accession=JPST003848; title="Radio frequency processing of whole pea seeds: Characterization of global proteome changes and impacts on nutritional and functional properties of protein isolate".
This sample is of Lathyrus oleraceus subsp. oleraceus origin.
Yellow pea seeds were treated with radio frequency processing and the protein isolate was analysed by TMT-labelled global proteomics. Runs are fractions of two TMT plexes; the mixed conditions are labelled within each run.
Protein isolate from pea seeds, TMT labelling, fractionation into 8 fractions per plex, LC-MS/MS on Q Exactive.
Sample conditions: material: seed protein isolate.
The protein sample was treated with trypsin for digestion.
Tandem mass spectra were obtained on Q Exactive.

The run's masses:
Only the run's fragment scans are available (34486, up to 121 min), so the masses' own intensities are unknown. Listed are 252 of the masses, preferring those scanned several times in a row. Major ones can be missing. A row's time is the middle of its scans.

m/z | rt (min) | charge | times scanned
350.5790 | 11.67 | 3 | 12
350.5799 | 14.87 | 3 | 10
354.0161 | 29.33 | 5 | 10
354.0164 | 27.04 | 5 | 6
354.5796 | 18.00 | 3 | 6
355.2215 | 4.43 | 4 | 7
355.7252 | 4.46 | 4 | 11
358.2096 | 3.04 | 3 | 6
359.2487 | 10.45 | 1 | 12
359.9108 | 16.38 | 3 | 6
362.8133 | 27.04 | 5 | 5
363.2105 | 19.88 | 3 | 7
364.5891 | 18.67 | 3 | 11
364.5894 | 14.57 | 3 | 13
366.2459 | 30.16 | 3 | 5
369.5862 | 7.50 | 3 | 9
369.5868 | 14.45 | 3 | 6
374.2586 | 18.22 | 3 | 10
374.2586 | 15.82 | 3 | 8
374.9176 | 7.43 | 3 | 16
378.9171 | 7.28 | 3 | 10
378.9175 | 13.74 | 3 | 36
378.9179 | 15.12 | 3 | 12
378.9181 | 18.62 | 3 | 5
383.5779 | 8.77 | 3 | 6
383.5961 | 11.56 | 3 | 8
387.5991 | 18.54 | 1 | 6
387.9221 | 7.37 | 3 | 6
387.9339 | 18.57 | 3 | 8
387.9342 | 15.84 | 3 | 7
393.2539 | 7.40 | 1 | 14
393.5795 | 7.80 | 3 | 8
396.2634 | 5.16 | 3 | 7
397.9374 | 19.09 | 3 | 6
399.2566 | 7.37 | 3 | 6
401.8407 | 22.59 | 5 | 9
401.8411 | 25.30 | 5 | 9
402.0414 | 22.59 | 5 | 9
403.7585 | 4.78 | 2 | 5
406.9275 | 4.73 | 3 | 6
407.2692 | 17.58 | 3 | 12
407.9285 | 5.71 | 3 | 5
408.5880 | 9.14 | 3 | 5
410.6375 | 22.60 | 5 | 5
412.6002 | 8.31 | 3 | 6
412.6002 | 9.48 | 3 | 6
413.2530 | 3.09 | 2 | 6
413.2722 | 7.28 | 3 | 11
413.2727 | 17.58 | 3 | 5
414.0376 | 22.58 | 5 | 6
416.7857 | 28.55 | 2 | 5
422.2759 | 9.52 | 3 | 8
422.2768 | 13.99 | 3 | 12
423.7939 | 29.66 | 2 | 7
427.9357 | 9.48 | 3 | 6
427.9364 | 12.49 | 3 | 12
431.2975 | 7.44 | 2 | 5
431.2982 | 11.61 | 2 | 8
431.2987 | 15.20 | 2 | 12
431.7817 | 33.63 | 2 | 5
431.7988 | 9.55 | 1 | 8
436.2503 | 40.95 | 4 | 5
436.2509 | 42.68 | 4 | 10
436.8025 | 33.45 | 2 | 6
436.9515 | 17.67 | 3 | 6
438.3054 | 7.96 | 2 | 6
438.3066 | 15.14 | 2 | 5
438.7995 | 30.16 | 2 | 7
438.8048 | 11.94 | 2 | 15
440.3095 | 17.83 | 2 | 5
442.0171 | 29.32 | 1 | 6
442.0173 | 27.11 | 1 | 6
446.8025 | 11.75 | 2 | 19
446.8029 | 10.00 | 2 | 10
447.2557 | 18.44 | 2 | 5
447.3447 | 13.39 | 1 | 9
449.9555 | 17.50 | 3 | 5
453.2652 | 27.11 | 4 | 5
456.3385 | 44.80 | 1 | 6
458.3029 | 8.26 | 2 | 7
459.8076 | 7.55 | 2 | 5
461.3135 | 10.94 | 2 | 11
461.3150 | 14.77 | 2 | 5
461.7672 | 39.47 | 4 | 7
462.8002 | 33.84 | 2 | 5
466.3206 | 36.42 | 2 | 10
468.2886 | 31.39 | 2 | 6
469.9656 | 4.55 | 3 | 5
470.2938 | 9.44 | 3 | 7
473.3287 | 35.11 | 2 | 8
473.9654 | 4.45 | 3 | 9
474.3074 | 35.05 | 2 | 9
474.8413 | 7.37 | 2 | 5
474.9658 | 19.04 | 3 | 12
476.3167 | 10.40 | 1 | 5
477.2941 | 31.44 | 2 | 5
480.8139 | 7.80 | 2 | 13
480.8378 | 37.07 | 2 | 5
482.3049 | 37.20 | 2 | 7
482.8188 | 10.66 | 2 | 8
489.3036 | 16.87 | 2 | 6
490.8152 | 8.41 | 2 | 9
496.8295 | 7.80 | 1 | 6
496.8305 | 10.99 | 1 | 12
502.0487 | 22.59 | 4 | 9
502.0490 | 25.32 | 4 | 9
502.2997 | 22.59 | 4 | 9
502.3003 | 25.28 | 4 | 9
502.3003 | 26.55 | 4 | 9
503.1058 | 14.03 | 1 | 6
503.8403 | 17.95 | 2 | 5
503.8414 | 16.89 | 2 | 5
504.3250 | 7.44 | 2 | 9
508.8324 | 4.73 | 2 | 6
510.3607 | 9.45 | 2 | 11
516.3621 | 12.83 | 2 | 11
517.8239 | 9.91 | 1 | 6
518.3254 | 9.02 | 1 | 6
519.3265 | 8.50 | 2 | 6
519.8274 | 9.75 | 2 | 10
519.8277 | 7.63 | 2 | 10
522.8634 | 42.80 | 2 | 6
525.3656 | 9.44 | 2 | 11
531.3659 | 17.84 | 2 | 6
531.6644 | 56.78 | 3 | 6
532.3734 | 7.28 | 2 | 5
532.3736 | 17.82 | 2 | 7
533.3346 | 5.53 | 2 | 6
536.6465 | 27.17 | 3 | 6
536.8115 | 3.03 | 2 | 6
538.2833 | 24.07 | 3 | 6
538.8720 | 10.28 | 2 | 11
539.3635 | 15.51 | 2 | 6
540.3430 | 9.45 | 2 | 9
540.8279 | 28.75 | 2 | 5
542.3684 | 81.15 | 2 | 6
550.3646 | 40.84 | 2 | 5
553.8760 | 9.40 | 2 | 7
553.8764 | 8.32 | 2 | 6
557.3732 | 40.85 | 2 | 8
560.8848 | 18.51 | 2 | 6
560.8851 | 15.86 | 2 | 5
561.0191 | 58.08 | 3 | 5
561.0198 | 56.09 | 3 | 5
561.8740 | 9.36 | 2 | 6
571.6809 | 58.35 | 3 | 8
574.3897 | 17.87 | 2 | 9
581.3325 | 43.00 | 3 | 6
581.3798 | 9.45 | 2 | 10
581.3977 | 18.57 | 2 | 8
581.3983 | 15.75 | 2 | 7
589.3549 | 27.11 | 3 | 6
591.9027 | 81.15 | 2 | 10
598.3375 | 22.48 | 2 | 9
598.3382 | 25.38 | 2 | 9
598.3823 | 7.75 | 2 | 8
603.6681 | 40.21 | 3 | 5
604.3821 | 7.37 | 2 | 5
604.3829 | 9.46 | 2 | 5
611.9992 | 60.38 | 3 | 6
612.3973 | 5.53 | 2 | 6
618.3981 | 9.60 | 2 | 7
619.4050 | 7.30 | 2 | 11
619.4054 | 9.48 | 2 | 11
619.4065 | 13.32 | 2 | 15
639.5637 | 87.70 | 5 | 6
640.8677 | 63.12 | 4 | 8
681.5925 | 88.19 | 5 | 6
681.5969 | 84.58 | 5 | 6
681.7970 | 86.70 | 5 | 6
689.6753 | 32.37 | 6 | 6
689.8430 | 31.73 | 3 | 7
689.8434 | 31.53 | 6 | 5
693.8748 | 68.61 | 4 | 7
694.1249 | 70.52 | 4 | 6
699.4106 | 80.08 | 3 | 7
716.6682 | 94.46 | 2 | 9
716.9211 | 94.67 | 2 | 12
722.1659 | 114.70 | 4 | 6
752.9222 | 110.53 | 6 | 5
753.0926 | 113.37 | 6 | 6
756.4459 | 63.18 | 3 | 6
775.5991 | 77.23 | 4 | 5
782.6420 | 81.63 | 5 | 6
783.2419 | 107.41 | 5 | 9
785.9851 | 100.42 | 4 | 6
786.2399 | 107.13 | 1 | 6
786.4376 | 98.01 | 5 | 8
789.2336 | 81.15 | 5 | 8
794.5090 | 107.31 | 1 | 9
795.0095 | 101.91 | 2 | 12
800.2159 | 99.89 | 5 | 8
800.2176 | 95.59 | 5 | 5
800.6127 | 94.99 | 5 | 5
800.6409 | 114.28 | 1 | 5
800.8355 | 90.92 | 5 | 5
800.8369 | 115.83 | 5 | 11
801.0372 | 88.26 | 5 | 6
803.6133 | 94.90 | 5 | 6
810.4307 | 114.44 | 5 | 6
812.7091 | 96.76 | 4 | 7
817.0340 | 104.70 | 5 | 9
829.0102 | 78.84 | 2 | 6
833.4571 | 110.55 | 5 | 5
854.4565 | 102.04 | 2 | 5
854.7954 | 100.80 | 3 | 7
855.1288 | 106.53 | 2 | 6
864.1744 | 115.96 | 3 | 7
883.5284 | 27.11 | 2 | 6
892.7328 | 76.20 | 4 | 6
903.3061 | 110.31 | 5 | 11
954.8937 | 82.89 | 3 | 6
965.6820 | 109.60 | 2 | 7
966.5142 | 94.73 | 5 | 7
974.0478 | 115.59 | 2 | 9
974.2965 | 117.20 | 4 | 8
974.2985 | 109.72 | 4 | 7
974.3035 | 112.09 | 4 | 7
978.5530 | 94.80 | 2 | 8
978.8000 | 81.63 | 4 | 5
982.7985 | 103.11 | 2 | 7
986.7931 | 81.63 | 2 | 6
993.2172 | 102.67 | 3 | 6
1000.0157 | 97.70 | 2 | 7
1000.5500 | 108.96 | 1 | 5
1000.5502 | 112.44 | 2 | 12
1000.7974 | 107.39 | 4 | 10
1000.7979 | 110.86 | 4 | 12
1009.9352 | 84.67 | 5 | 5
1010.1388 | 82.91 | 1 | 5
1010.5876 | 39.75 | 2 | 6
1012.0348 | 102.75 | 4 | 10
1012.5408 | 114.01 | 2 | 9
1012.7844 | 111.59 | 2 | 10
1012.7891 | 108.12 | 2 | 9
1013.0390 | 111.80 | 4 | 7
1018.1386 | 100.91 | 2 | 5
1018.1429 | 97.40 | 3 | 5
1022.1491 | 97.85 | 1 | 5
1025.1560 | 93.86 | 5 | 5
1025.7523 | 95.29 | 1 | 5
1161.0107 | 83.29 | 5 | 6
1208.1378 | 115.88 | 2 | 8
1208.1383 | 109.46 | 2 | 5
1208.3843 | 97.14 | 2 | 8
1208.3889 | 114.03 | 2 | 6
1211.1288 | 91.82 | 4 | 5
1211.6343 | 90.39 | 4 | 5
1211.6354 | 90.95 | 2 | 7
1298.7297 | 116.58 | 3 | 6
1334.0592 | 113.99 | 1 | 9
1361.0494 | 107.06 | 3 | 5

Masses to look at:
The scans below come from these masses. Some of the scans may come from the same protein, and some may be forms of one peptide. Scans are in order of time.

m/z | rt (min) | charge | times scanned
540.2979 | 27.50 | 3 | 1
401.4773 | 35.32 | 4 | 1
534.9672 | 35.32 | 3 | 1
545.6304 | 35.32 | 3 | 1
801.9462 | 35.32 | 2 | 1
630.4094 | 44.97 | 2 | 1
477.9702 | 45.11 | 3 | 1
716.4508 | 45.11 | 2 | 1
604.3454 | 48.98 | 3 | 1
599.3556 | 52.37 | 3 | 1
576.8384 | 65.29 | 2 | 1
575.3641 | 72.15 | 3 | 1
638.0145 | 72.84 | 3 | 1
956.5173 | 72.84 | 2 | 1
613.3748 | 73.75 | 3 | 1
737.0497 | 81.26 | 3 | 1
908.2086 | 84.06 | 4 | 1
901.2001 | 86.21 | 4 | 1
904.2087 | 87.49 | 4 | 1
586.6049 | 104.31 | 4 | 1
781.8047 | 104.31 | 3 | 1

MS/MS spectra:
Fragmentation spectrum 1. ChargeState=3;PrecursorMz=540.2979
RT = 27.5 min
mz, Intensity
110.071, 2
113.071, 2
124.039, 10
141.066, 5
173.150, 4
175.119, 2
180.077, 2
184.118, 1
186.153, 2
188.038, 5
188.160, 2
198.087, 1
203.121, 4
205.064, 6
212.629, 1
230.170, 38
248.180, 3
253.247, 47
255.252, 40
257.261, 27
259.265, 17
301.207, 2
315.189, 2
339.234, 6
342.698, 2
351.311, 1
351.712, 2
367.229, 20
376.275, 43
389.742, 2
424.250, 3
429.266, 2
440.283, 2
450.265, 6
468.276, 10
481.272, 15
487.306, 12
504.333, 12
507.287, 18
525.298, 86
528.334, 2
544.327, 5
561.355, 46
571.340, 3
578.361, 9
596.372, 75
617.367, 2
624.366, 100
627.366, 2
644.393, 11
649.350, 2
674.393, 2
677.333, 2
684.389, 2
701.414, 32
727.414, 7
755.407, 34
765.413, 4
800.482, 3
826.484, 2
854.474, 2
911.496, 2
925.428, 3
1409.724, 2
Best match: [+229.1629]-HTGVMVGM[+15.9949]GQK[+229.1629]
Confidence: 99%
Also possible: none in contention
From: Actin-1 (P30164)
Annotated peaks: {"y1": 376.275, "y2": 504.333, "y3": 561.355, "y5": 765.413, "b1": 367.229, "b1(2+)": 184.118, "b2": 468.276, "b3": 525.298, "b4": 624.366, "b5": 755.407, "b6": 854.474, "b7": 911.496, "y2-17": 487.306, "y3-17": 544.327, "y4-64": 644.393, "y5-64": 701.414, "y6-64": 800.482, "b2-18": 450.265, "b3-18": 507.287, "a1": 339.234, "a2": 440.283, "a4": 596.372, "a5": 727.414, "a6": 826.484, "int GM[+15.9949]": 205.064, "H immonium": 110.071, "tag ion": 230.170}

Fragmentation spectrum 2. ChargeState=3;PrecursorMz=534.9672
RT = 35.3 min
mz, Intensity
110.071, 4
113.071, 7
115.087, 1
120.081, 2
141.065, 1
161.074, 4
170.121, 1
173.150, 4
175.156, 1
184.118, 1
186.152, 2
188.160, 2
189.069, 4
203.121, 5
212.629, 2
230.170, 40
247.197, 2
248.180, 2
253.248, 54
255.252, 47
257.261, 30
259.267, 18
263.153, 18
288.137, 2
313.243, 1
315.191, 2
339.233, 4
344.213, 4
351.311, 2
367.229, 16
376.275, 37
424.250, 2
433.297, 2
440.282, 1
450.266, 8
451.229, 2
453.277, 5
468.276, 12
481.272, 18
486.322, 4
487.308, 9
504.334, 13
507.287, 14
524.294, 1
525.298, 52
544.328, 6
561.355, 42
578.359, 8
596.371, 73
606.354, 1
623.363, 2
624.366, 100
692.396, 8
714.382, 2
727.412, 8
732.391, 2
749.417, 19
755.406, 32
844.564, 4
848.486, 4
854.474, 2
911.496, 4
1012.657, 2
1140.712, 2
Against scan 1, the neutral mass is about 15.99 Da lighter. Recurring here: that scan's b3, b4, b5, b6, b7, y1, y2 and y3. Shifted by that mass: scan 1's y5 to 749.417.
Best match: [+229.1629]-HTGVMVGMGQK[+229.1629]
Confidence: 99%
Also possible: none in contention
From: Actin-1 (P30164)
Annotated peaks: {"y1": 376.275, "y2": 504.334, "y3": 561.355, "y4": 692.396, "y5": 749.417, "y6": 848.486, "b1": 367.229, "b1(2+)": 184.118, "b2": 468.276, "b3": 525.298, "b3(2+)": 263.153, "b4": 624.366, "b5": 755.406, "b6": 854.474, "b7": 911.496, "y2-18": 486.322, "y2-17": 487.308, "y3-17": 544.328, "y5-17": 732.391, "b2-18": 450.266, "b3-18": 507.287, "b4-18": 606.354, "a1": 339.233, "a2": 440.282, "a4": 596.371, "a5": 727.412, "int GM-28": 161.074, "int GM": 189.069, "int GVM": 288.137, "H immonium": 110.071, "tag ion": 230.170}

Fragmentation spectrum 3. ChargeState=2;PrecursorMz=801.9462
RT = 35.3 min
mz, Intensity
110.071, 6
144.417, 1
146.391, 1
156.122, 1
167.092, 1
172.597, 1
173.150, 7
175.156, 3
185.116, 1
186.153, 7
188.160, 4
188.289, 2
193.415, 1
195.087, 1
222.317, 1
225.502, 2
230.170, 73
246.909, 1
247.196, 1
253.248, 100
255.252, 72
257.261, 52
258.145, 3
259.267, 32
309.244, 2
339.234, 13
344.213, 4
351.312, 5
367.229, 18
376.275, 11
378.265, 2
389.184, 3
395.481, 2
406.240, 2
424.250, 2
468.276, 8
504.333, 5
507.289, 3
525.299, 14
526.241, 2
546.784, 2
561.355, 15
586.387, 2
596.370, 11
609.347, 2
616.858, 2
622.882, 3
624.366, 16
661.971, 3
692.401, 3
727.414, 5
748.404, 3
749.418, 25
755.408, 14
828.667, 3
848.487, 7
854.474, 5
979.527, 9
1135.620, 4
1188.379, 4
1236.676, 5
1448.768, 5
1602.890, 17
Same neutral mass as scan 2, in a different charge state and at about the same time. Recurring here: scan 2's b5, b6, y1, y2, y3, y4, y5 and y6.
Best match: [+229.1629]-HTGVMVGMGQK[+229.1629]
Confidence: 99%
Also possible: none in contention
From: Actin-1 (P30164)
Annotated peaks: {"y1": 376.275, "y2": 504.333, "y3": 561.355, "y4": 692.401, "y5": 749.418, "y6": 848.487, "y7": 979.527, "y9": 1135.620, "b1": 367.229, "b2": 468.276, "b3": 525.299, "b4": 624.366, "b5": 755.408, "b6": 854.474, "b3-18": 507.289, "a1": 339.234, "a4": 596.370, "a5": 727.414, "parent": 1602.890, "int TGV": 258.145, "int TGVM": 389.184, "H immonium": 110.071, "tag ion": 230.170}

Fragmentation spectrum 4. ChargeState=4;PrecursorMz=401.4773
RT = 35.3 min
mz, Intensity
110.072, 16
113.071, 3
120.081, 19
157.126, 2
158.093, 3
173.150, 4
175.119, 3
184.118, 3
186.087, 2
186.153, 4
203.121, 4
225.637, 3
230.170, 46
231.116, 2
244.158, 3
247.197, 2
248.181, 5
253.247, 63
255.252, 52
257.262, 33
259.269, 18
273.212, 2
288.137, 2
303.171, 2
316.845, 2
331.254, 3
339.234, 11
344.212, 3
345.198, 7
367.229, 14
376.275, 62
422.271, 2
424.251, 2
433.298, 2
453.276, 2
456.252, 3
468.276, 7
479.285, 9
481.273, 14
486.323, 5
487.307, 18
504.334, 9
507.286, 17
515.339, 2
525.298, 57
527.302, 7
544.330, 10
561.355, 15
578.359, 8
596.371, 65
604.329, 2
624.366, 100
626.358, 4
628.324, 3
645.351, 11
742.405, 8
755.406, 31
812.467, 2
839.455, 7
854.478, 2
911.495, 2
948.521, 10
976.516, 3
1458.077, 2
Same neutral mass as scan 2, at another charge and at about the same time. The peaks in common include scan 2's b3, b4, b5, b6, b7, y1, y2 and y3.
Best match: [+229.1629]-HTGVMVGMGQK[+229.1629]
Confidence: 99%
Also possible: none in contention
From: Actin-1 (P30164)
Annotated peaks: {"y1": 376.275, "y2": 504.334, "y3": 561.355, "b1": 367.229, "b1(2+)": 184.118, "b2": 468.276, "b3": 525.298, "b4": 624.366, "b5": 755.406, "b6": 854.478, "b7": 911.495, "b7(2+)": 456.252, "y2-18": 486.323, "y2-17": 487.307, "y2-17(2+)": 244.158, "y3-17": 544.330, "b2-18(2+)": 225.637, "b3-18": 507.286, "a1": 339.234, "a4": 596.371, "int GQ-28": 158.093, "int GQ": 186.087, "int VM-28": 203.121, "int VM": 231.116, "int GVM": 288.137, "H immonium": 110.072, "tag ion": 230.170}

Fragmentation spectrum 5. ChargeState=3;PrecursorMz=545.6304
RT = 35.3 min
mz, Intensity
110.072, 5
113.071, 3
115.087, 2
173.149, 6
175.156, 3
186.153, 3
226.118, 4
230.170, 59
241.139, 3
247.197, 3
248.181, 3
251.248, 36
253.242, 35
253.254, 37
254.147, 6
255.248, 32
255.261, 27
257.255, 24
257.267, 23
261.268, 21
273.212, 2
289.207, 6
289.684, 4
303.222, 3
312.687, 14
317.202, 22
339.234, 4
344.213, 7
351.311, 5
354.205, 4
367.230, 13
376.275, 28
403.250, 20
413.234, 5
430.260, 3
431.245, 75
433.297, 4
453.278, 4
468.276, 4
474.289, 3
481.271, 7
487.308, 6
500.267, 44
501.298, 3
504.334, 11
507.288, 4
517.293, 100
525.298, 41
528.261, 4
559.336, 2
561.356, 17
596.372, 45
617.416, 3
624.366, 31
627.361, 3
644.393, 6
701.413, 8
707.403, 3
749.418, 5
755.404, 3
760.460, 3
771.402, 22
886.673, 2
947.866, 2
Relative to scan 1, this peptide measures about 16.00 Da heavier. Shared peaks include scan 1's b1, b2, b3, b4, y1, y2 and y3. Shifted by that mass: scan 1's b5 to 771.402.
Best match: [+229.1629]-HTGVM[+15.9949]VGM[+15.9949]GQK[+229.1629]
Confidence: 99%
Also possible: none in contention
From: Actin-1 (P30164)
Annotated peaks: {"y1": 376.275, "y2": 504.334, "y3": 561.356, "b1": 367.230, "b2": 468.276, "b3": 525.298, "b4": 624.366, "b4(2+)": 312.687, "b5": 771.402, "y2-17": 487.308, "y4-64": 644.393, "y5-64": 701.413, "b3-18": 507.288, "b3-18(2+)": 254.147, "b5-64": 707.403, "a1": 339.234, "a4": 596.372, "H immonium": 110.072, "tag ion": 230.170}

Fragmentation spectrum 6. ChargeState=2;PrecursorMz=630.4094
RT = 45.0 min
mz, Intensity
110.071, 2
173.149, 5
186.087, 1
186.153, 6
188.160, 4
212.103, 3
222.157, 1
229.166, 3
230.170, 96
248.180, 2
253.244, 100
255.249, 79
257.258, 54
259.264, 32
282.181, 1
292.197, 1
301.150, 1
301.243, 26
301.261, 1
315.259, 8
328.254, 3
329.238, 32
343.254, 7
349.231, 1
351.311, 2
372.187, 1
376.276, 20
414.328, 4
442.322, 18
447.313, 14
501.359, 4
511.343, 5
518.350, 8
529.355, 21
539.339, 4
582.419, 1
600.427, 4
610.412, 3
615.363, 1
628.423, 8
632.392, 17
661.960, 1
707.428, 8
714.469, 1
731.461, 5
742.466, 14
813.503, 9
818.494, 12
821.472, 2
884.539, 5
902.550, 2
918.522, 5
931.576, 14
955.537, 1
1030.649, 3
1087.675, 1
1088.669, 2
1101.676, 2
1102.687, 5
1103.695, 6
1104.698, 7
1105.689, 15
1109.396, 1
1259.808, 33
Best match: [+229.1629]-VLSVNAAK[+229.1629]
Confidence: 99%
Also possible: none in contention
From: T-complex protein 1 subunit alpha (KIW84_071694, A0A9D4VIY4)
Annotated peaks: {"y1": 376.276, "y2": 447.313, "y3": 518.350, "y4": 632.392, "y5": 731.461, "y6": 818.494, "y7": 931.576, "b1": 329.238, "b2": 442.322, "b3": 529.355, "b4": 628.423, "b5": 742.466, "b6": 813.503, "b7": 884.539, "y4-17": 615.363, "b3-18": 511.343, "b4-18": 610.412, "a1": 301.243, "a2": 414.328, "a3": 501.359, "a4": 600.427, "a5": 714.469, "parent": 1259.808, "int SVN": 301.150, "int SVNA": 372.187, "tag ion": 230.170}

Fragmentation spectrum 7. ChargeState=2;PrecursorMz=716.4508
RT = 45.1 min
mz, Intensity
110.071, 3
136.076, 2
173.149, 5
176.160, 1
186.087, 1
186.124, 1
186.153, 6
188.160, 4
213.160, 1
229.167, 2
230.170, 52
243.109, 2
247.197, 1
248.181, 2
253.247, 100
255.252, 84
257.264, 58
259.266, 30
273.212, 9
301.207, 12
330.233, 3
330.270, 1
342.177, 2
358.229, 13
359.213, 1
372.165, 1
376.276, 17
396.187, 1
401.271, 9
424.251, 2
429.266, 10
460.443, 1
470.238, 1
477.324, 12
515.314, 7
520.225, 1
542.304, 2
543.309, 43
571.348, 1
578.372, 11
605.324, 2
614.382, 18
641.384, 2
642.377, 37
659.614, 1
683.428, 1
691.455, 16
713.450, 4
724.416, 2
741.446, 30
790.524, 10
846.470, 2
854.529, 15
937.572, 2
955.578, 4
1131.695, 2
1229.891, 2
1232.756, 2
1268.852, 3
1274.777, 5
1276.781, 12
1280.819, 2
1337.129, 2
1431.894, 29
Best match: [+229.1629]-AGANVVLTTK[+229.1629]
Confidence: 99%
Also possible: none in contention
From: T-complex protein 1 subunit alpha (KIW84_071694, A0A9D4VIY4)
Annotated peaks: {"y1": 376.276, "y2": 477.324, "y3": 578.372, "y4": 691.455, "y5": 790.524, "y9": 1131.695, "b1": 301.207, "b2": 358.229, "b3": 429.266, "b4": 543.309, "b5": 642.377, "b6": 741.446, "b7": 854.529, "b8": 955.578, "b6-17": 724.416, "b8-18": 937.572, "a1": 273.212, "a2": 330.233, "a3": 401.271, "a4": 515.314, "a5": 614.382, "a6": 713.450, "parent": 1431.894, "int GAN": 243.109, "int GANV": 342.177, "tag ion": 230.170}

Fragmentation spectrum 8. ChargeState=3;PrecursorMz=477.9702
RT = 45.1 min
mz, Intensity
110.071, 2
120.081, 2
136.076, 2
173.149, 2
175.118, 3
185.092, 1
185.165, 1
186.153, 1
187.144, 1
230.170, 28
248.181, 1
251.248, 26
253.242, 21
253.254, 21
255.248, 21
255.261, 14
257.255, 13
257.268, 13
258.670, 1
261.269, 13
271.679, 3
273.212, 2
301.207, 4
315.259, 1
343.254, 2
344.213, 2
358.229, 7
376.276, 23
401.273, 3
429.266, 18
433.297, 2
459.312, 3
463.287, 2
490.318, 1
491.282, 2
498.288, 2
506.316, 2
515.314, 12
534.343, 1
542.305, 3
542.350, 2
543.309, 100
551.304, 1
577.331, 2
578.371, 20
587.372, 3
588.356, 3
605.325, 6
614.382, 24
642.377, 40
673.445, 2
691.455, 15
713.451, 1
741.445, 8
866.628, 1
Same neutral mass as scan 7, at another charge and at about the same time. Shared peaks include scan 7's b2, b3, b4, b5, b6, y1, y3 and y4.
Best match: [+229.1629]-AGANVVLTTK[+229.1629]
Confidence: 99%
Also possible: none in contention
From: T-complex protein 1 subunit alpha (KIW84_071694, A0A9D4VIY4)
Annotated peaks: {"y1": 376.276, "y3": 578.371, "y4": 691.455, "b1": 301.207, "b2": 358.229, "b3": 429.266, "b4": 543.309, "b5": 642.377, "b6": 741.445, "y2-18": 459.312, "y4-18": 673.445, "a1": 273.212, "a3": 401.273, "a4": 515.314, "a5": 614.382, "a6": 713.451, "tag ion": 230.170}

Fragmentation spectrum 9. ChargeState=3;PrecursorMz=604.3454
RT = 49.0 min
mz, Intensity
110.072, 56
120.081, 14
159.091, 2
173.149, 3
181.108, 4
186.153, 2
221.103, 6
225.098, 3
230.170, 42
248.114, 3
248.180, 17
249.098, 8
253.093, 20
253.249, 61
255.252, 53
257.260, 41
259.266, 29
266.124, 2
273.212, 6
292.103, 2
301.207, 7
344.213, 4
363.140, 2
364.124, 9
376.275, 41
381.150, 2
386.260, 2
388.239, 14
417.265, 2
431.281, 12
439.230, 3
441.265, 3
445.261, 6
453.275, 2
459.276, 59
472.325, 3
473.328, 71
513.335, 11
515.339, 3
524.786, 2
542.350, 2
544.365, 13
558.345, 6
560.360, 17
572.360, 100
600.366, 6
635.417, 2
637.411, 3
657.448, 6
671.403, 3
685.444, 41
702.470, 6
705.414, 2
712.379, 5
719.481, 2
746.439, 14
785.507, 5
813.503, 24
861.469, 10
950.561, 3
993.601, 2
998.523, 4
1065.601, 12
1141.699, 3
Best match: [+229.1629]-ASALIQHDWSPK[+229.1629]
Confidence: 99%
Also possible: none in contention
From: Uncharacterized protein (KIW84_043896, A0A9D4XIS5)
Annotated peaks: {"y1": 376.275, "y2": 473.328, "y3": 560.360, "y4": 746.439, "y5": 861.469, "y6": 998.523, "b1": 301.207, "b2": 388.239, "b3": 459.276, "b4": 572.360, "b5": 685.444, "b6": 813.503, "b7": 950.561, "y3-18": 542.350, "b3-18": 441.265, "b8-17(2+)": 524.786, "a1": 273.212, "a3": 431.281, "a4": 544.365, "a5": 657.448, "a6": 785.507, "int HD-28": 225.098, "int HD": 253.093, "int QH": 266.124, "int QHD": 381.150, "H immonium": 110.072, "W immonium": 159.091, "tag ion": 230.170}

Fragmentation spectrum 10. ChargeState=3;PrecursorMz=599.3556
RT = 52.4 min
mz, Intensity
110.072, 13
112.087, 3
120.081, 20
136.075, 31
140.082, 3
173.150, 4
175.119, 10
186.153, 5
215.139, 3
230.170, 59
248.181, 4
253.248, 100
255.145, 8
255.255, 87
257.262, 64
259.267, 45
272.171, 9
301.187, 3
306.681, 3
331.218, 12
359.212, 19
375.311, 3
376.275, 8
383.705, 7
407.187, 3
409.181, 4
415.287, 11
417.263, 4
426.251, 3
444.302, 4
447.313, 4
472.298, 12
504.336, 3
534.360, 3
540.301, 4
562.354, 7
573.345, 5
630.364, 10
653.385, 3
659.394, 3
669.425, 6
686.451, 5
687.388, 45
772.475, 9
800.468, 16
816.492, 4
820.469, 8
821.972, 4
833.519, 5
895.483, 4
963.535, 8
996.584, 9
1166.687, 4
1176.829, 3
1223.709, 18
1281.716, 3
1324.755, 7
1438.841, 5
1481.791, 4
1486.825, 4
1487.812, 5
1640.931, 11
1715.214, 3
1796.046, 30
Best match: [+229.1629]-ELTGGIYFGK[+229.1629]PR
Confidence: 99%
Also possible: none in contention
From: 3-isopropylmalate dehydrogenase (KIW84_058357, A0A9D5AM99)
Annotated peaks: {"y1": 175.119, "y2": 272.171, "y4": 686.451, "y5": 833.519, "y5(2+)": 417.263, "y6": 996.584, "y8": 1166.687, "y9": 1223.709, "y10": 1324.755, "b1": 359.212, "b2": 472.298, "b3": 573.345, "b4": 630.364, "b5": 687.388, "b6": 800.468, "b7": 963.535, "y2-17": 255.145, "y4-17": 669.425, "y5-17": 816.492, "a1": 331.218, "a2": 444.302, "a5": 659.394, "a6": 772.475, "parent": 1796.046, "int FGK[+229.1629]": 562.354, "R-17 immonium": 112.087, "F immonium": 120.081, "Y immonium": 136.075, "tag ion": 230.170}

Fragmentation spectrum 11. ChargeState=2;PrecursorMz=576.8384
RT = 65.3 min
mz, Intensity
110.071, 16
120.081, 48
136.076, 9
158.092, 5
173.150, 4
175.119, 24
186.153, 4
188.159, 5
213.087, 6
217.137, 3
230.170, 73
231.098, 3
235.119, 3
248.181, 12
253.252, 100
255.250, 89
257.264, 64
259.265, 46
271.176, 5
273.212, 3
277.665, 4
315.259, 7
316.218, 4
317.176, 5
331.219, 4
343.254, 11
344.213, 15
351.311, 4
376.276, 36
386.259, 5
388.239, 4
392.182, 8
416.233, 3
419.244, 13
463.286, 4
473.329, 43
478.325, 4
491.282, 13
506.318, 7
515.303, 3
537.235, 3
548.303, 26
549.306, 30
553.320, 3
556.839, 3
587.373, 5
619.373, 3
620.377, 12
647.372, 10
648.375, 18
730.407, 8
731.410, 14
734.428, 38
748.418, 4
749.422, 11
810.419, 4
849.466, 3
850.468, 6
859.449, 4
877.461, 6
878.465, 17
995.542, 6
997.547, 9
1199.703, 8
Best match: [+229.1629]-LYLDMLR
Confidence: 85%
Also possible: none in contention
From: COP9 signalosome complex subunit 7 (KIW84_033278, A0A9D4XY34)
Annotated peaks: {"y1": 175.119, "y3": 419.244, "y6": 810.419, "b1": 343.254, "b2": 506.318, "b4": 734.428, "y1-17": 158.092, "y2-17": 271.176, "a1": 315.259, "a2": 478.325, "Y immonium": 136.076, "tag ion": 230.170}
Probably co-isolated: [+229.1629]-NFGVTEFINPK[+229.1629]/3 at m/z 575.33, with y1 376.276, y2 473.329, b2 491.282, b3 548.303, y3 587.373, b4 647.372, b5 748.418, b6 877.461

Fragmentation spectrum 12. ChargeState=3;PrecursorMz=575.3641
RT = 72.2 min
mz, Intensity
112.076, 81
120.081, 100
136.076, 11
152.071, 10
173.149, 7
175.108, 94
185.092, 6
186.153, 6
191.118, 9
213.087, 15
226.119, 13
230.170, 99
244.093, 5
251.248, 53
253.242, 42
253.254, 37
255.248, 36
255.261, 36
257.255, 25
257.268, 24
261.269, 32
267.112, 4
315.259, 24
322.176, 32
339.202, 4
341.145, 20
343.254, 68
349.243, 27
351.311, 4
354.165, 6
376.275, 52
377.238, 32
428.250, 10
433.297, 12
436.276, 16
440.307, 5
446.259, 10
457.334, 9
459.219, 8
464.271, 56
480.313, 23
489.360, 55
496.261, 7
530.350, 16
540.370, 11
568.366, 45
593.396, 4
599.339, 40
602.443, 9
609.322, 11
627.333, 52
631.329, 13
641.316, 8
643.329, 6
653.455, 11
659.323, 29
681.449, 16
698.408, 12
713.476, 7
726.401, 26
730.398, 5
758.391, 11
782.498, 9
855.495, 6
Best match: [+229.1629]-LPQLTPDQILK[+229.1629]
Confidence: 99%
Also possible: none in contention
From: COP9 signalosome complex subunit 7 (KIW84_033278, A0A9D4XY34)
Annotated peaks: {"y1": 376.275, "y2": 489.360, "y3": 602.443, "b1": 343.254, "b2": 440.307, "b3": 568.366, "b4": 681.449, "b5": 782.498, "y4-17": 713.476, "a1": 315.259, "a3": 540.370, "a4": 653.455, "tag ion": 230.170}

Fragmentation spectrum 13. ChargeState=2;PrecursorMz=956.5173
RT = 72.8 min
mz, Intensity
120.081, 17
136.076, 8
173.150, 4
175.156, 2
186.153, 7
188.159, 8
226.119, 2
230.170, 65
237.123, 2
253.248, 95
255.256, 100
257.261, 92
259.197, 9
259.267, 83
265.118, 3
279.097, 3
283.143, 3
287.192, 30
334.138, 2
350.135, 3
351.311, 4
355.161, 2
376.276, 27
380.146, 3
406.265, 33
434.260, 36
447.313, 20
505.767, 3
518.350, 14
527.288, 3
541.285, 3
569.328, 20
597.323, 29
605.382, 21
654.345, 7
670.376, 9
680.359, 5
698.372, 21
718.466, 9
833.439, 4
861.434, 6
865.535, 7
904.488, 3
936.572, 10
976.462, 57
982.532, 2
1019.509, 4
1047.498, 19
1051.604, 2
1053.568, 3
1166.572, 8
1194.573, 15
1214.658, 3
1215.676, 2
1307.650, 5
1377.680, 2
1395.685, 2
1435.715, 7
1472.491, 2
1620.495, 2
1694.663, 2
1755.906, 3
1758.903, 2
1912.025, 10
Best match: [+229.1629]-GFYTYDAFLSAAK[+229.1629]
Confidence: 99%
Also possible: none in contention
From: a variant or close relative of Endochitinase A2 (CHI2, P21226)
Annotated peaks: {"y1": 376.276, "y2": 447.313, "y3": 518.350, "y4": 605.382, "y5": 718.466, "y6": 865.535, "y7": 936.572, "y8": 1051.604, "y9": 1214.658, "b1": 287.192, "b2": 434.260, "b3": 597.323, "b4": 698.372, "b5": 861.434, "b6": 976.462, "b7": 1047.498, "b8": 1194.573, "b9": 1307.650, "b4-18": 680.359, "a1": 259.197, "a2": 406.265, "a3": 569.328, "a4": 670.376, "a5": 833.439, "a7": 1019.509, "a8": 1166.572, "parent": 1912.025, "int YT-28": 237.123, "int YT": 265.118, "int YD": 279.097, "int DAF": 334.138, "int YDA": 350.135, "int TYD": 380.146, "F immonium": 120.081, "Y immonium": 136.076, "tag ion": 230.170}

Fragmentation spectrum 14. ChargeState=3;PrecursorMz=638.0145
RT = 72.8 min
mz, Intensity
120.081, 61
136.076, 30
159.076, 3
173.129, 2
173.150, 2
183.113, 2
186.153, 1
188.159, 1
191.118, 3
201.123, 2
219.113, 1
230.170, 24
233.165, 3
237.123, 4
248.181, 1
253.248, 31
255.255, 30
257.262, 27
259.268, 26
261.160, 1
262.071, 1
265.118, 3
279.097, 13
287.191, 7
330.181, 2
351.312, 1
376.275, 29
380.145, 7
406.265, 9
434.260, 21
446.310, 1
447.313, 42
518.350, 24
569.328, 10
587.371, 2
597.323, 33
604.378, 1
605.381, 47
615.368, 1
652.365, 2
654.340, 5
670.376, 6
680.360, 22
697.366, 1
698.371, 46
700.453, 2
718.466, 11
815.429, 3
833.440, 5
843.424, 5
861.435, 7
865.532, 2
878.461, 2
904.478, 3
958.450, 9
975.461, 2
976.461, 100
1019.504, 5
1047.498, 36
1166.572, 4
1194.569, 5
The same neutral mass as scan 13, at another charge and at about the same time. Recurring here: scan 13's b7, b8, y1, y2, y3, y4, y5 and y6.
Best match: [+229.1629]-GFYTYDAFLSAAK[+229.1629]
Confidence: 99%
Also possible: none in contention
From: a variant or close relative of Endochitinase A2 (CHI2, P21226)
Annotated peaks: {"y1": 376.275, "y2": 447.313, "y3": 518.350, "y4": 605.381, "y5": 718.466, "y6": 865.532, "b1": 287.191, "b2": 434.260, "b3": 597.323, "b4": 698.371, "b5": 861.435, "b6": 976.461, "b7": 1047.498, "b8": 1194.569, "y4-18": 587.371, "y5-18": 700.453, "b4-18": 680.360, "b5-18": 843.424, "b6-18": 958.450, "a2": 406.265, "a3": 569.328, "a4": 670.376, "a5": 833.440, "a7": 1019.504, "a8": 1166.572, "int SA": 159.076, "int LS-28": 173.129, "int LS-18": 183.113, "int AF-28": 191.118, "int LS": 201.123, "int AF": 219.113, "int FL-28": 233.165, "int YT-28": 237.123, "int FL": 261.160, "int YT": 265.118, "int YD": 279.097, "int TYD": 380.145, "F immonium": 120.081, "Y immonium": 136.076, "tag ion": 230.170}

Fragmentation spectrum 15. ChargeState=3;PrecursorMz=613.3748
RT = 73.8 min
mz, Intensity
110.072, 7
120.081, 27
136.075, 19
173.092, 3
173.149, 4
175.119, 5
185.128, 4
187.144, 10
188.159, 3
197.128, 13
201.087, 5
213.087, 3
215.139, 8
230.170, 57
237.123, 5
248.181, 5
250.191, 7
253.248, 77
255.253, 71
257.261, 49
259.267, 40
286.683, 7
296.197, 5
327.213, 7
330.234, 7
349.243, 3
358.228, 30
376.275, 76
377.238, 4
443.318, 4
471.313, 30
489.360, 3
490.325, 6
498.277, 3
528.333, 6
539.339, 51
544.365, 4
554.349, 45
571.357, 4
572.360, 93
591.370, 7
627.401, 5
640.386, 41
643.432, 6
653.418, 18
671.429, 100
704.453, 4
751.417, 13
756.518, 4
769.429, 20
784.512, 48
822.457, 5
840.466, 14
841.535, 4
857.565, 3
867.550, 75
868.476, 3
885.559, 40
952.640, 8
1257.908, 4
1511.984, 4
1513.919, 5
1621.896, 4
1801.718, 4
Best match: [+229.1629]-QLTVLTLAETYK[+229.1629]
Confidence: 99%
Also possible: none in contention
From: COP9 signalosome complex subunit 7 (KIW84_033278, A0A9D4XY34)
Annotated peaks: {"y1": 376.275, "y2": 539.339, "y3": 640.386, "y4": 769.429, "y5": 840.466, "b1": 358.228, "b2": 471.313, "b3": 572.360, "b4": 671.429, "b5": 784.512, "b6": 885.559, "y4-18": 751.417, "y5-18": 822.457, "b3-18": 554.349, "b4-18": 653.418, "b6-18": 867.550, "a1": 330.234, "a2": 443.318, "a3": 544.365, "a4": 643.432, "a5": 756.518, "a6": 857.565, "int AE-28": 173.092, "int LA": 185.128, "int LT-28": 187.144, "int LT-18": 197.128, "int AE": 201.087, "int LT": 215.139, "Y immonium": 136.075, "tag ion": 230.170}

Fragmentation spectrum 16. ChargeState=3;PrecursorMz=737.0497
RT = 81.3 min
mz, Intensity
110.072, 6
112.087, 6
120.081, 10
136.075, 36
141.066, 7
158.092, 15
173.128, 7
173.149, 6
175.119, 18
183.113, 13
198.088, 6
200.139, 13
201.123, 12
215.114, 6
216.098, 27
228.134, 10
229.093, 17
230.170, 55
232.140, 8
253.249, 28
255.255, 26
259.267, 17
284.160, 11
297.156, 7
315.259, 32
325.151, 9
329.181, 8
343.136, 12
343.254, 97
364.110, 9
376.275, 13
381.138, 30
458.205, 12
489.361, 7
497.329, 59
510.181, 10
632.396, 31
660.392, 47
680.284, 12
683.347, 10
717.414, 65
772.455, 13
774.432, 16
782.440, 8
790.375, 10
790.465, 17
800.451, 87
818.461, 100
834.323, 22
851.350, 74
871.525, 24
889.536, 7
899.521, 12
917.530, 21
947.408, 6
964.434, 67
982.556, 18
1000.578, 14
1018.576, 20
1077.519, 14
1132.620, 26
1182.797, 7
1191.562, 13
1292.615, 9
Best match: [+229.1629]-LPGYGTVTNIINGGLEC[+45.9877]GR
Confidence: 90%
Also possible: none in contention
From: Endochitinase A2 (CHI2, P21226)
Annotated peaks: {"y1": 175.119, "y2": 232.140, "y3": 381.138, "y4": 510.181, "y6": 680.284, "y8": 851.350, "y9": 964.434, "y10": 1077.519, "y11": 1191.562, "y12": 1292.615, "b1": 343.254, "b3": 497.329, "b4": 660.392, "b5": 717.414, "b6": 818.461, "b7": 917.530, "b8": 1018.576, "b9": 1132.620, "y1-17": 158.092, "y2-17": 215.114, "y3-17": 364.110, "y8-17": 834.323, "y9-17": 947.408, "b6-18": 800.451, "b7-18": 899.521, "a1": 315.259, "a4": 632.396, "a6": 790.465, "a7": 889.536, "int TV-28": 173.128, "int TV-18": 183.113, "int TN-18": 198.088, "int NI-28": 200.139, "int TV": 201.123, "int TN": 216.098, "int NI": 228.134, "int NGG": 229.093, "int TNI": 329.181, "R-17 immonium": 112.087, "Y immonium": 136.075, "tag ion": 230.170}

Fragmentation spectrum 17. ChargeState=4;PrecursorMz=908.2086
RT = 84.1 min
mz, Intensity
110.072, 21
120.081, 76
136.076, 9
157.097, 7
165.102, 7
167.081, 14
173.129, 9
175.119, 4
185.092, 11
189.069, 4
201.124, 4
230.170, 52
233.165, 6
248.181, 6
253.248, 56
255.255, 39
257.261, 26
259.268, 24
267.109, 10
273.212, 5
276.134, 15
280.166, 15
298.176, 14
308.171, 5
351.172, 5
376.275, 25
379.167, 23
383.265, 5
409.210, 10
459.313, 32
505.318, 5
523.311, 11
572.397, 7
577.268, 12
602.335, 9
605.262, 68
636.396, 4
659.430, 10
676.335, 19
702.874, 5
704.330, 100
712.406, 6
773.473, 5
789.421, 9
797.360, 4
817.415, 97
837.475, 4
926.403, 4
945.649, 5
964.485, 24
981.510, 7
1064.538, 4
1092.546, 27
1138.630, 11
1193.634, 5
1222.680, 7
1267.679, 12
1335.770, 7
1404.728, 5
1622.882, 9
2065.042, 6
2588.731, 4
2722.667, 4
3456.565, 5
Best match: [+229.1629]-C[+45.9877]PEVLFQPSLIGMEATGIHETTYNSIM[+15.9949]K[+229.1629]
Confidence: 90%
Also possible: none in contention
From: a variant or close relative of Actin-1 (P30164)
Annotated peaks: {"y1": 376.275, "y2": 523.311, "y3": 636.396, "y5": 837.475, "b1": 379.167, "b3": 605.262, "b4": 704.330, "b5": 817.415, "b6": 964.485, "b7": 1092.546, "y2-64": 459.313, "y3-64": 572.397, "y4-64": 659.430, "y5-64": 773.473, "y8-64": 1138.630, "y9-64": 1267.679, "y10-64": 1404.728, "a1": 351.172, "a3": 577.268, "a4": 676.335, "a5": 789.421, "int PS-28": 157.097, "int PS-18": 167.081, "int SL-28": 173.129, "int PS": 185.092, "int GM": 189.069, "int SL": 201.124, "int HE": 267.109, "int FQ": 276.134, "int PSL-18": 280.166, "int PSL": 298.176, "int GIH": 308.171, "H immonium": 110.072, "F immonium": 120.081, "Y immonium": 136.076, "tag ion": 230.170}

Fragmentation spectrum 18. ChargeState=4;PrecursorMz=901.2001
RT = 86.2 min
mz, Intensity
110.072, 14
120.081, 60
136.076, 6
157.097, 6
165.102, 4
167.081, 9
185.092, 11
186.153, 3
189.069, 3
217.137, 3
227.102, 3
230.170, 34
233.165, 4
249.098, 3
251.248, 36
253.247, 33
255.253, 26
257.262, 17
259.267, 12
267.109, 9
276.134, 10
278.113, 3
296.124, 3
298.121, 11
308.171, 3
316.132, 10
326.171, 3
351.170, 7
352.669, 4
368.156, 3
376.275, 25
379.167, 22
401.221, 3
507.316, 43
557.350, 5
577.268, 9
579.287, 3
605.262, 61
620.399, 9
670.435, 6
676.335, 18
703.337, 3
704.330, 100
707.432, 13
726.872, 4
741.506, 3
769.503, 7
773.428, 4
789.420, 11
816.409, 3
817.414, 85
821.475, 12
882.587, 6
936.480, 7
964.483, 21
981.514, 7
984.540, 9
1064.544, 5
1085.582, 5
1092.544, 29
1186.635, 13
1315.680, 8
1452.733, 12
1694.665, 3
Best match: [+229.1629]-C[+45.9877]PEVLFQPSMIGMEAAGIHETTYNSIMK[+229.1629]
Confidence: 90%
Also possible: none in contention
From: Actin-1 (P30164)
Annotated peaks: {"y1": 376.275, "y2": 507.316, "y3": 620.399, "y4": 707.432, "y5": 821.475, "y6": 984.540, "y7": 1085.582, "y8": 1186.635, "y9": 1315.680, "y10": 1452.733, "y10(2+)": 726.872, "b1": 379.167, "b3": 605.262, "b4": 704.330, "b5": 817.414, "b6": 964.483, "b7": 1092.544, "a1": 351.170, "a3": 577.268, "a4": 676.335, "a5": 789.420, "a7": 1064.544, "int PS-28": 157.097, "int PS-18": 167.081, "int PS": 185.092, "int GM": 189.069, "int PE": 227.102, "int HE-18": 249.098, "int HE": 267.109, "int FQ": 276.134, "int YN": 278.113, "int PSM-18": 298.121, "int GIH": 308.171, "int PSM": 316.132, "int PEV": 326.171, "int HET": 368.156, "H immonium": 110.072, "F immonium": 120.081, "Y immonium": 136.076, "tag ion": 230.170}

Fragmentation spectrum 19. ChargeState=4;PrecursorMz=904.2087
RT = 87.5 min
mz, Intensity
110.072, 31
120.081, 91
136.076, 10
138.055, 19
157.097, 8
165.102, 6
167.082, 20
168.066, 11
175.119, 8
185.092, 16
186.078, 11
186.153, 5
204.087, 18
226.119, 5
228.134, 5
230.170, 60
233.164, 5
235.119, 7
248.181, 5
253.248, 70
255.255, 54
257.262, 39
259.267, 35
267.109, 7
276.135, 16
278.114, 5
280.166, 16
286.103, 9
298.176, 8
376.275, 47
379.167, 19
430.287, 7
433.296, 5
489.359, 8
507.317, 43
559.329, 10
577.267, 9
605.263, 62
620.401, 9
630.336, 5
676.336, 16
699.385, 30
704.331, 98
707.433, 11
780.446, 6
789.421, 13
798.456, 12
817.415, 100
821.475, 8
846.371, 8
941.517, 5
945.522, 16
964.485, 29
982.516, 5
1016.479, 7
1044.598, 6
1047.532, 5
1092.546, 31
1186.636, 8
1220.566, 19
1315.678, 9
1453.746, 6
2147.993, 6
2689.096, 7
Against scan 17, the neutral mass is about 16.00 Da lighter. The peaks in common include scan 17's b1, b3, b4, b5, b6, b7 and y1. Moved by the same mass: that scan's y2 to 507.317, y3 to 620.401, y5 to 821.475.
Best match: [+229.1629]-C[+45.9877]PEVLFQPSLIGMEATGIHETTYNSIMK[+229.1629]
Confidence: 90%
Also possible: none in contention
From: a variant or close relative of Actin-1 (P30164)
Annotated peaks: {"y1": 376.275, "y2": 507.317, "y3": 620.401, "y4": 707.433, "y5": 821.475, "y8": 1186.636, "y9": 1315.678, "b1": 379.167, "b3": 605.263, "b4": 704.331, "b5": 817.415, "b6": 964.485, "b7": 1092.546, "a3": 577.267, "a4": 676.336, "a5": 789.421, "int PS-28": 157.097, "int PS-18": 167.082, "int PS": 185.092, "int QP": 226.119, "int HE": 267.109, "int FQ": 276.135, "int YN": 278.114, "int PSL-18": 280.166, "int PSL": 298.176, "H immonium": 110.072, "F immonium": 120.081, "Y immonium": 136.076, "tag ion": 230.170}

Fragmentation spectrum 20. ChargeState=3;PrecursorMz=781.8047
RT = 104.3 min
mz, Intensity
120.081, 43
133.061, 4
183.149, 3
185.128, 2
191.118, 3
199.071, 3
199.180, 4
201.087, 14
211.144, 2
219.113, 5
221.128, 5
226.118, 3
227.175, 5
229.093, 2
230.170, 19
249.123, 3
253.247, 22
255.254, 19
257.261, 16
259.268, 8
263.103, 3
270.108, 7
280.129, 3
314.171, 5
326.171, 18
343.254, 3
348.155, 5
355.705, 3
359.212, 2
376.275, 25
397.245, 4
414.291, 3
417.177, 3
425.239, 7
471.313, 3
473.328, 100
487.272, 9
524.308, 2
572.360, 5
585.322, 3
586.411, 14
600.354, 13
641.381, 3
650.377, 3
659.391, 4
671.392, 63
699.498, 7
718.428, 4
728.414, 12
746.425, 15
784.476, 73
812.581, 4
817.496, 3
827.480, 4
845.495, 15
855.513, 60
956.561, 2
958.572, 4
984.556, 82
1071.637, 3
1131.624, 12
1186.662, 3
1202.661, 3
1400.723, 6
Best match: [+229.1629]-EQLAIAEFAESLLIIPK[+229.1629]
Confidence: 99%
Also possible: none in contention
From: T-complex protein 1 subunit alpha (KIW84_071694, A0A9D4VIY4)
Annotated peaks: {"y1": 376.275, "y2": 473.328, "y3": 586.411, "y4": 699.498, "y5": 812.581, "b1": 359.212, "b2": 487.272, "b3": 600.354, "b4": 671.392, "b5": 784.476, "b6": 855.513, "b7": 984.556, "b8": 1131.624, "b9": 1202.661, "b11-18": 1400.723, "a3": 572.360, "a7": 956.561, "int IP-28": 183.149, "int LA": 185.128, "int FA-28": 191.118, "int LL-28": 199.180, "int AE": 201.087, "int IP": 211.144, "int FA": 219.113, "int LL": 227.175, "int IAE": 314.171, "int AEF": 348.155, "F immonium": 120.081, "tag ion": 230.170}

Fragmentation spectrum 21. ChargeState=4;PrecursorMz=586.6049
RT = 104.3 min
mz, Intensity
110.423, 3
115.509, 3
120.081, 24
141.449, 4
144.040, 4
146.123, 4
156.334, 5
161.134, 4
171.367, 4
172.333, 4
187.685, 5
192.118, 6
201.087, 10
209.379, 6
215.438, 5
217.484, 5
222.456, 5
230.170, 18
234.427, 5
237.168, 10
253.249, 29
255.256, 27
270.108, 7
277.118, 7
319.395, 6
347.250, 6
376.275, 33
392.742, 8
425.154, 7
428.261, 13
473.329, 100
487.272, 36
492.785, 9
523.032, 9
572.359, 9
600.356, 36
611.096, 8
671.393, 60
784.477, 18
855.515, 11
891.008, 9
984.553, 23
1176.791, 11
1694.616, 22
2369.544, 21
The same neutral mass as scan 20, at another charge and at about the same time. The peaks in common include that scan's b2, b3, b4, b5, b6, b7, y1 and y2.
Best match: [+229.1629]-EQLAIAEFAESLLIIPK[+229.1629]
Confidence: 99%
Also possible: none in contention
From: T-complex protein 1 subunit alpha (KIW84_071694, A0A9D4VIY4)
Annotated peaks: {"y1": 376.275, "y2": 473.329, "y2(2+)": 237.168, "b2": 487.272, "b3": 600.356, "b4": 671.393, "b5": 784.477, "b6": 855.515, "b7": 984.553, "a3": 572.359, "int AE": 201.087, "int EF": 277.118, "F immonium": 120.081, "tag ion": 230.170}

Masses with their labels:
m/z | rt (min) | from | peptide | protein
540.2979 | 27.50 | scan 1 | [+229.1629]-HTGVMVGM[+15.9949]GQK[+229.1629] | Actin-1 (P30164)
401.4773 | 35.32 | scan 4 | [+229.1629]-HTGVMVGMGQK[+229.1629] | Actin-1 (P30164)
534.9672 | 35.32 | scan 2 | [+229.1629]-HTGVMVGMGQK[+229.1629] | Actin-1 (P30164)
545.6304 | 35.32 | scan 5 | [+229.1629]-HTGVM[+15.9949]VGM[+15.9949]GQK[+229.1629] | Actin-1 (P30164)
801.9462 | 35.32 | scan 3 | [+229.1629]-HTGVMVGMGQK[+229.1629] | Actin-1 (P30164)
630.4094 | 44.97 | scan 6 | [+229.1629]-VLSVNAAK[+229.1629] | T-complex protein 1 subunit alpha (A0A9D4VIY4)
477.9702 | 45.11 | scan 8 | [+229.1629]-AGANVVLTTK[+229.1629] | T-complex protein 1 subunit alpha (A0A9D4VIY4)
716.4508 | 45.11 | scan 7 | [+229.1629]-AGANVVLTTK[+229.1629] | T-complex protein 1 subunit alpha (A0A9D4VIY4)
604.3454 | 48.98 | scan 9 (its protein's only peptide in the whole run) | [+229.1629]-ASALIQHDWSPK[+229.1629] | Uncharacterized protein (A0A9D4XIS5) (rests on one peptide)
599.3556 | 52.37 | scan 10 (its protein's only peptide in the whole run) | [+229.1629]-ELTGGIYFGK[+229.1629]PR | 3-isopropylmalate dehydrogenase (A0A9D5AM99) (rests on one peptide)
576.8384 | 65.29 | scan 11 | [+229.1629]-LYLDMLR | COP9 signalosome complex subunit 7 (A0A9D4XY34)
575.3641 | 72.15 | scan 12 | [+229.1629]-LPQLTPDQILK[+229.1629] | COP9 signalosome complex subunit 7 (A0A9D4XY34)
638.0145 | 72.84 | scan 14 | [+229.1629]-GFYTYDAFLSAAK[+229.1629] | a variant or close relative of CHI2
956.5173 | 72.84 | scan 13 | [+229.1629]-GFYTYDAFLSAAK[+229.1629] | a variant or close relative of CHI2
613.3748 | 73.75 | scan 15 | [+229.1629]-QLTVLTLAETYK[+229.1629] | COP9 signalosome complex subunit 7 (A0A9D4XY34)
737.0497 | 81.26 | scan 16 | [+229.1629]-LPGYGTVTNIINGGLEC[+45.9877]GR | CHI2
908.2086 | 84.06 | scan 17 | [+229.1629]-C[+45.9877]PEVLFQPSLIGMEATGIHETTYNSIM[+15.9949]K[+229.1629] | a variant or close relative of Actin-1 (P30164)
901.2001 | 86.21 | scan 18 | [+229.1629]-C[+45.9877]PEVLFQPSMIGMEAAGIHETTYNSIMK[+229.1629] | Actin-1 (P30164)
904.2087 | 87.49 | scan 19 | [+229.1629]-C[+45.9877]PEVLFQPSLIGMEATGIHETTYNSIMK[+229.1629] | a variant or close relative of Actin-1 (P30164)
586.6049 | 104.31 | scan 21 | [+229.1629]-EQLAIAEFAESLLIIPK[+229.1629] | T-complex protein 1 subunit alpha (A0A9D4VIY4)
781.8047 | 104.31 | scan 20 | [+229.1629]-EQLAIAEFAESLLIIPK[+229.1629] | T-complex protein 1 subunit alpha (A0A9D4VIY4)

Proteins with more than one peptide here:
- Scans 1, 2, 3, 4, 5, 17, 18 and 19: 3 peptides of Actin-1 (P30164) or of its close relatives.
- Scans 6, 7, 8, 20 and 21: 3 peptides of T-complex protein 1 subunit alpha (KIW84_071694, A0A9D4VIY4). These scans cover residues 284-293 and 437-461 of its 544 residues.
- Scans 11, 12 and 15: 3 peptides of COP9 signalosome complex subunit 7 (KIW84_033278, A0A9D4XY34). These scans cover residues 62-68, 85-95 and 98-109 of its 264 residues.
- Scans 13, 14 and 16: 2 peptides of Endochitinase A2 (CHI2, P21226) or of its close relatives.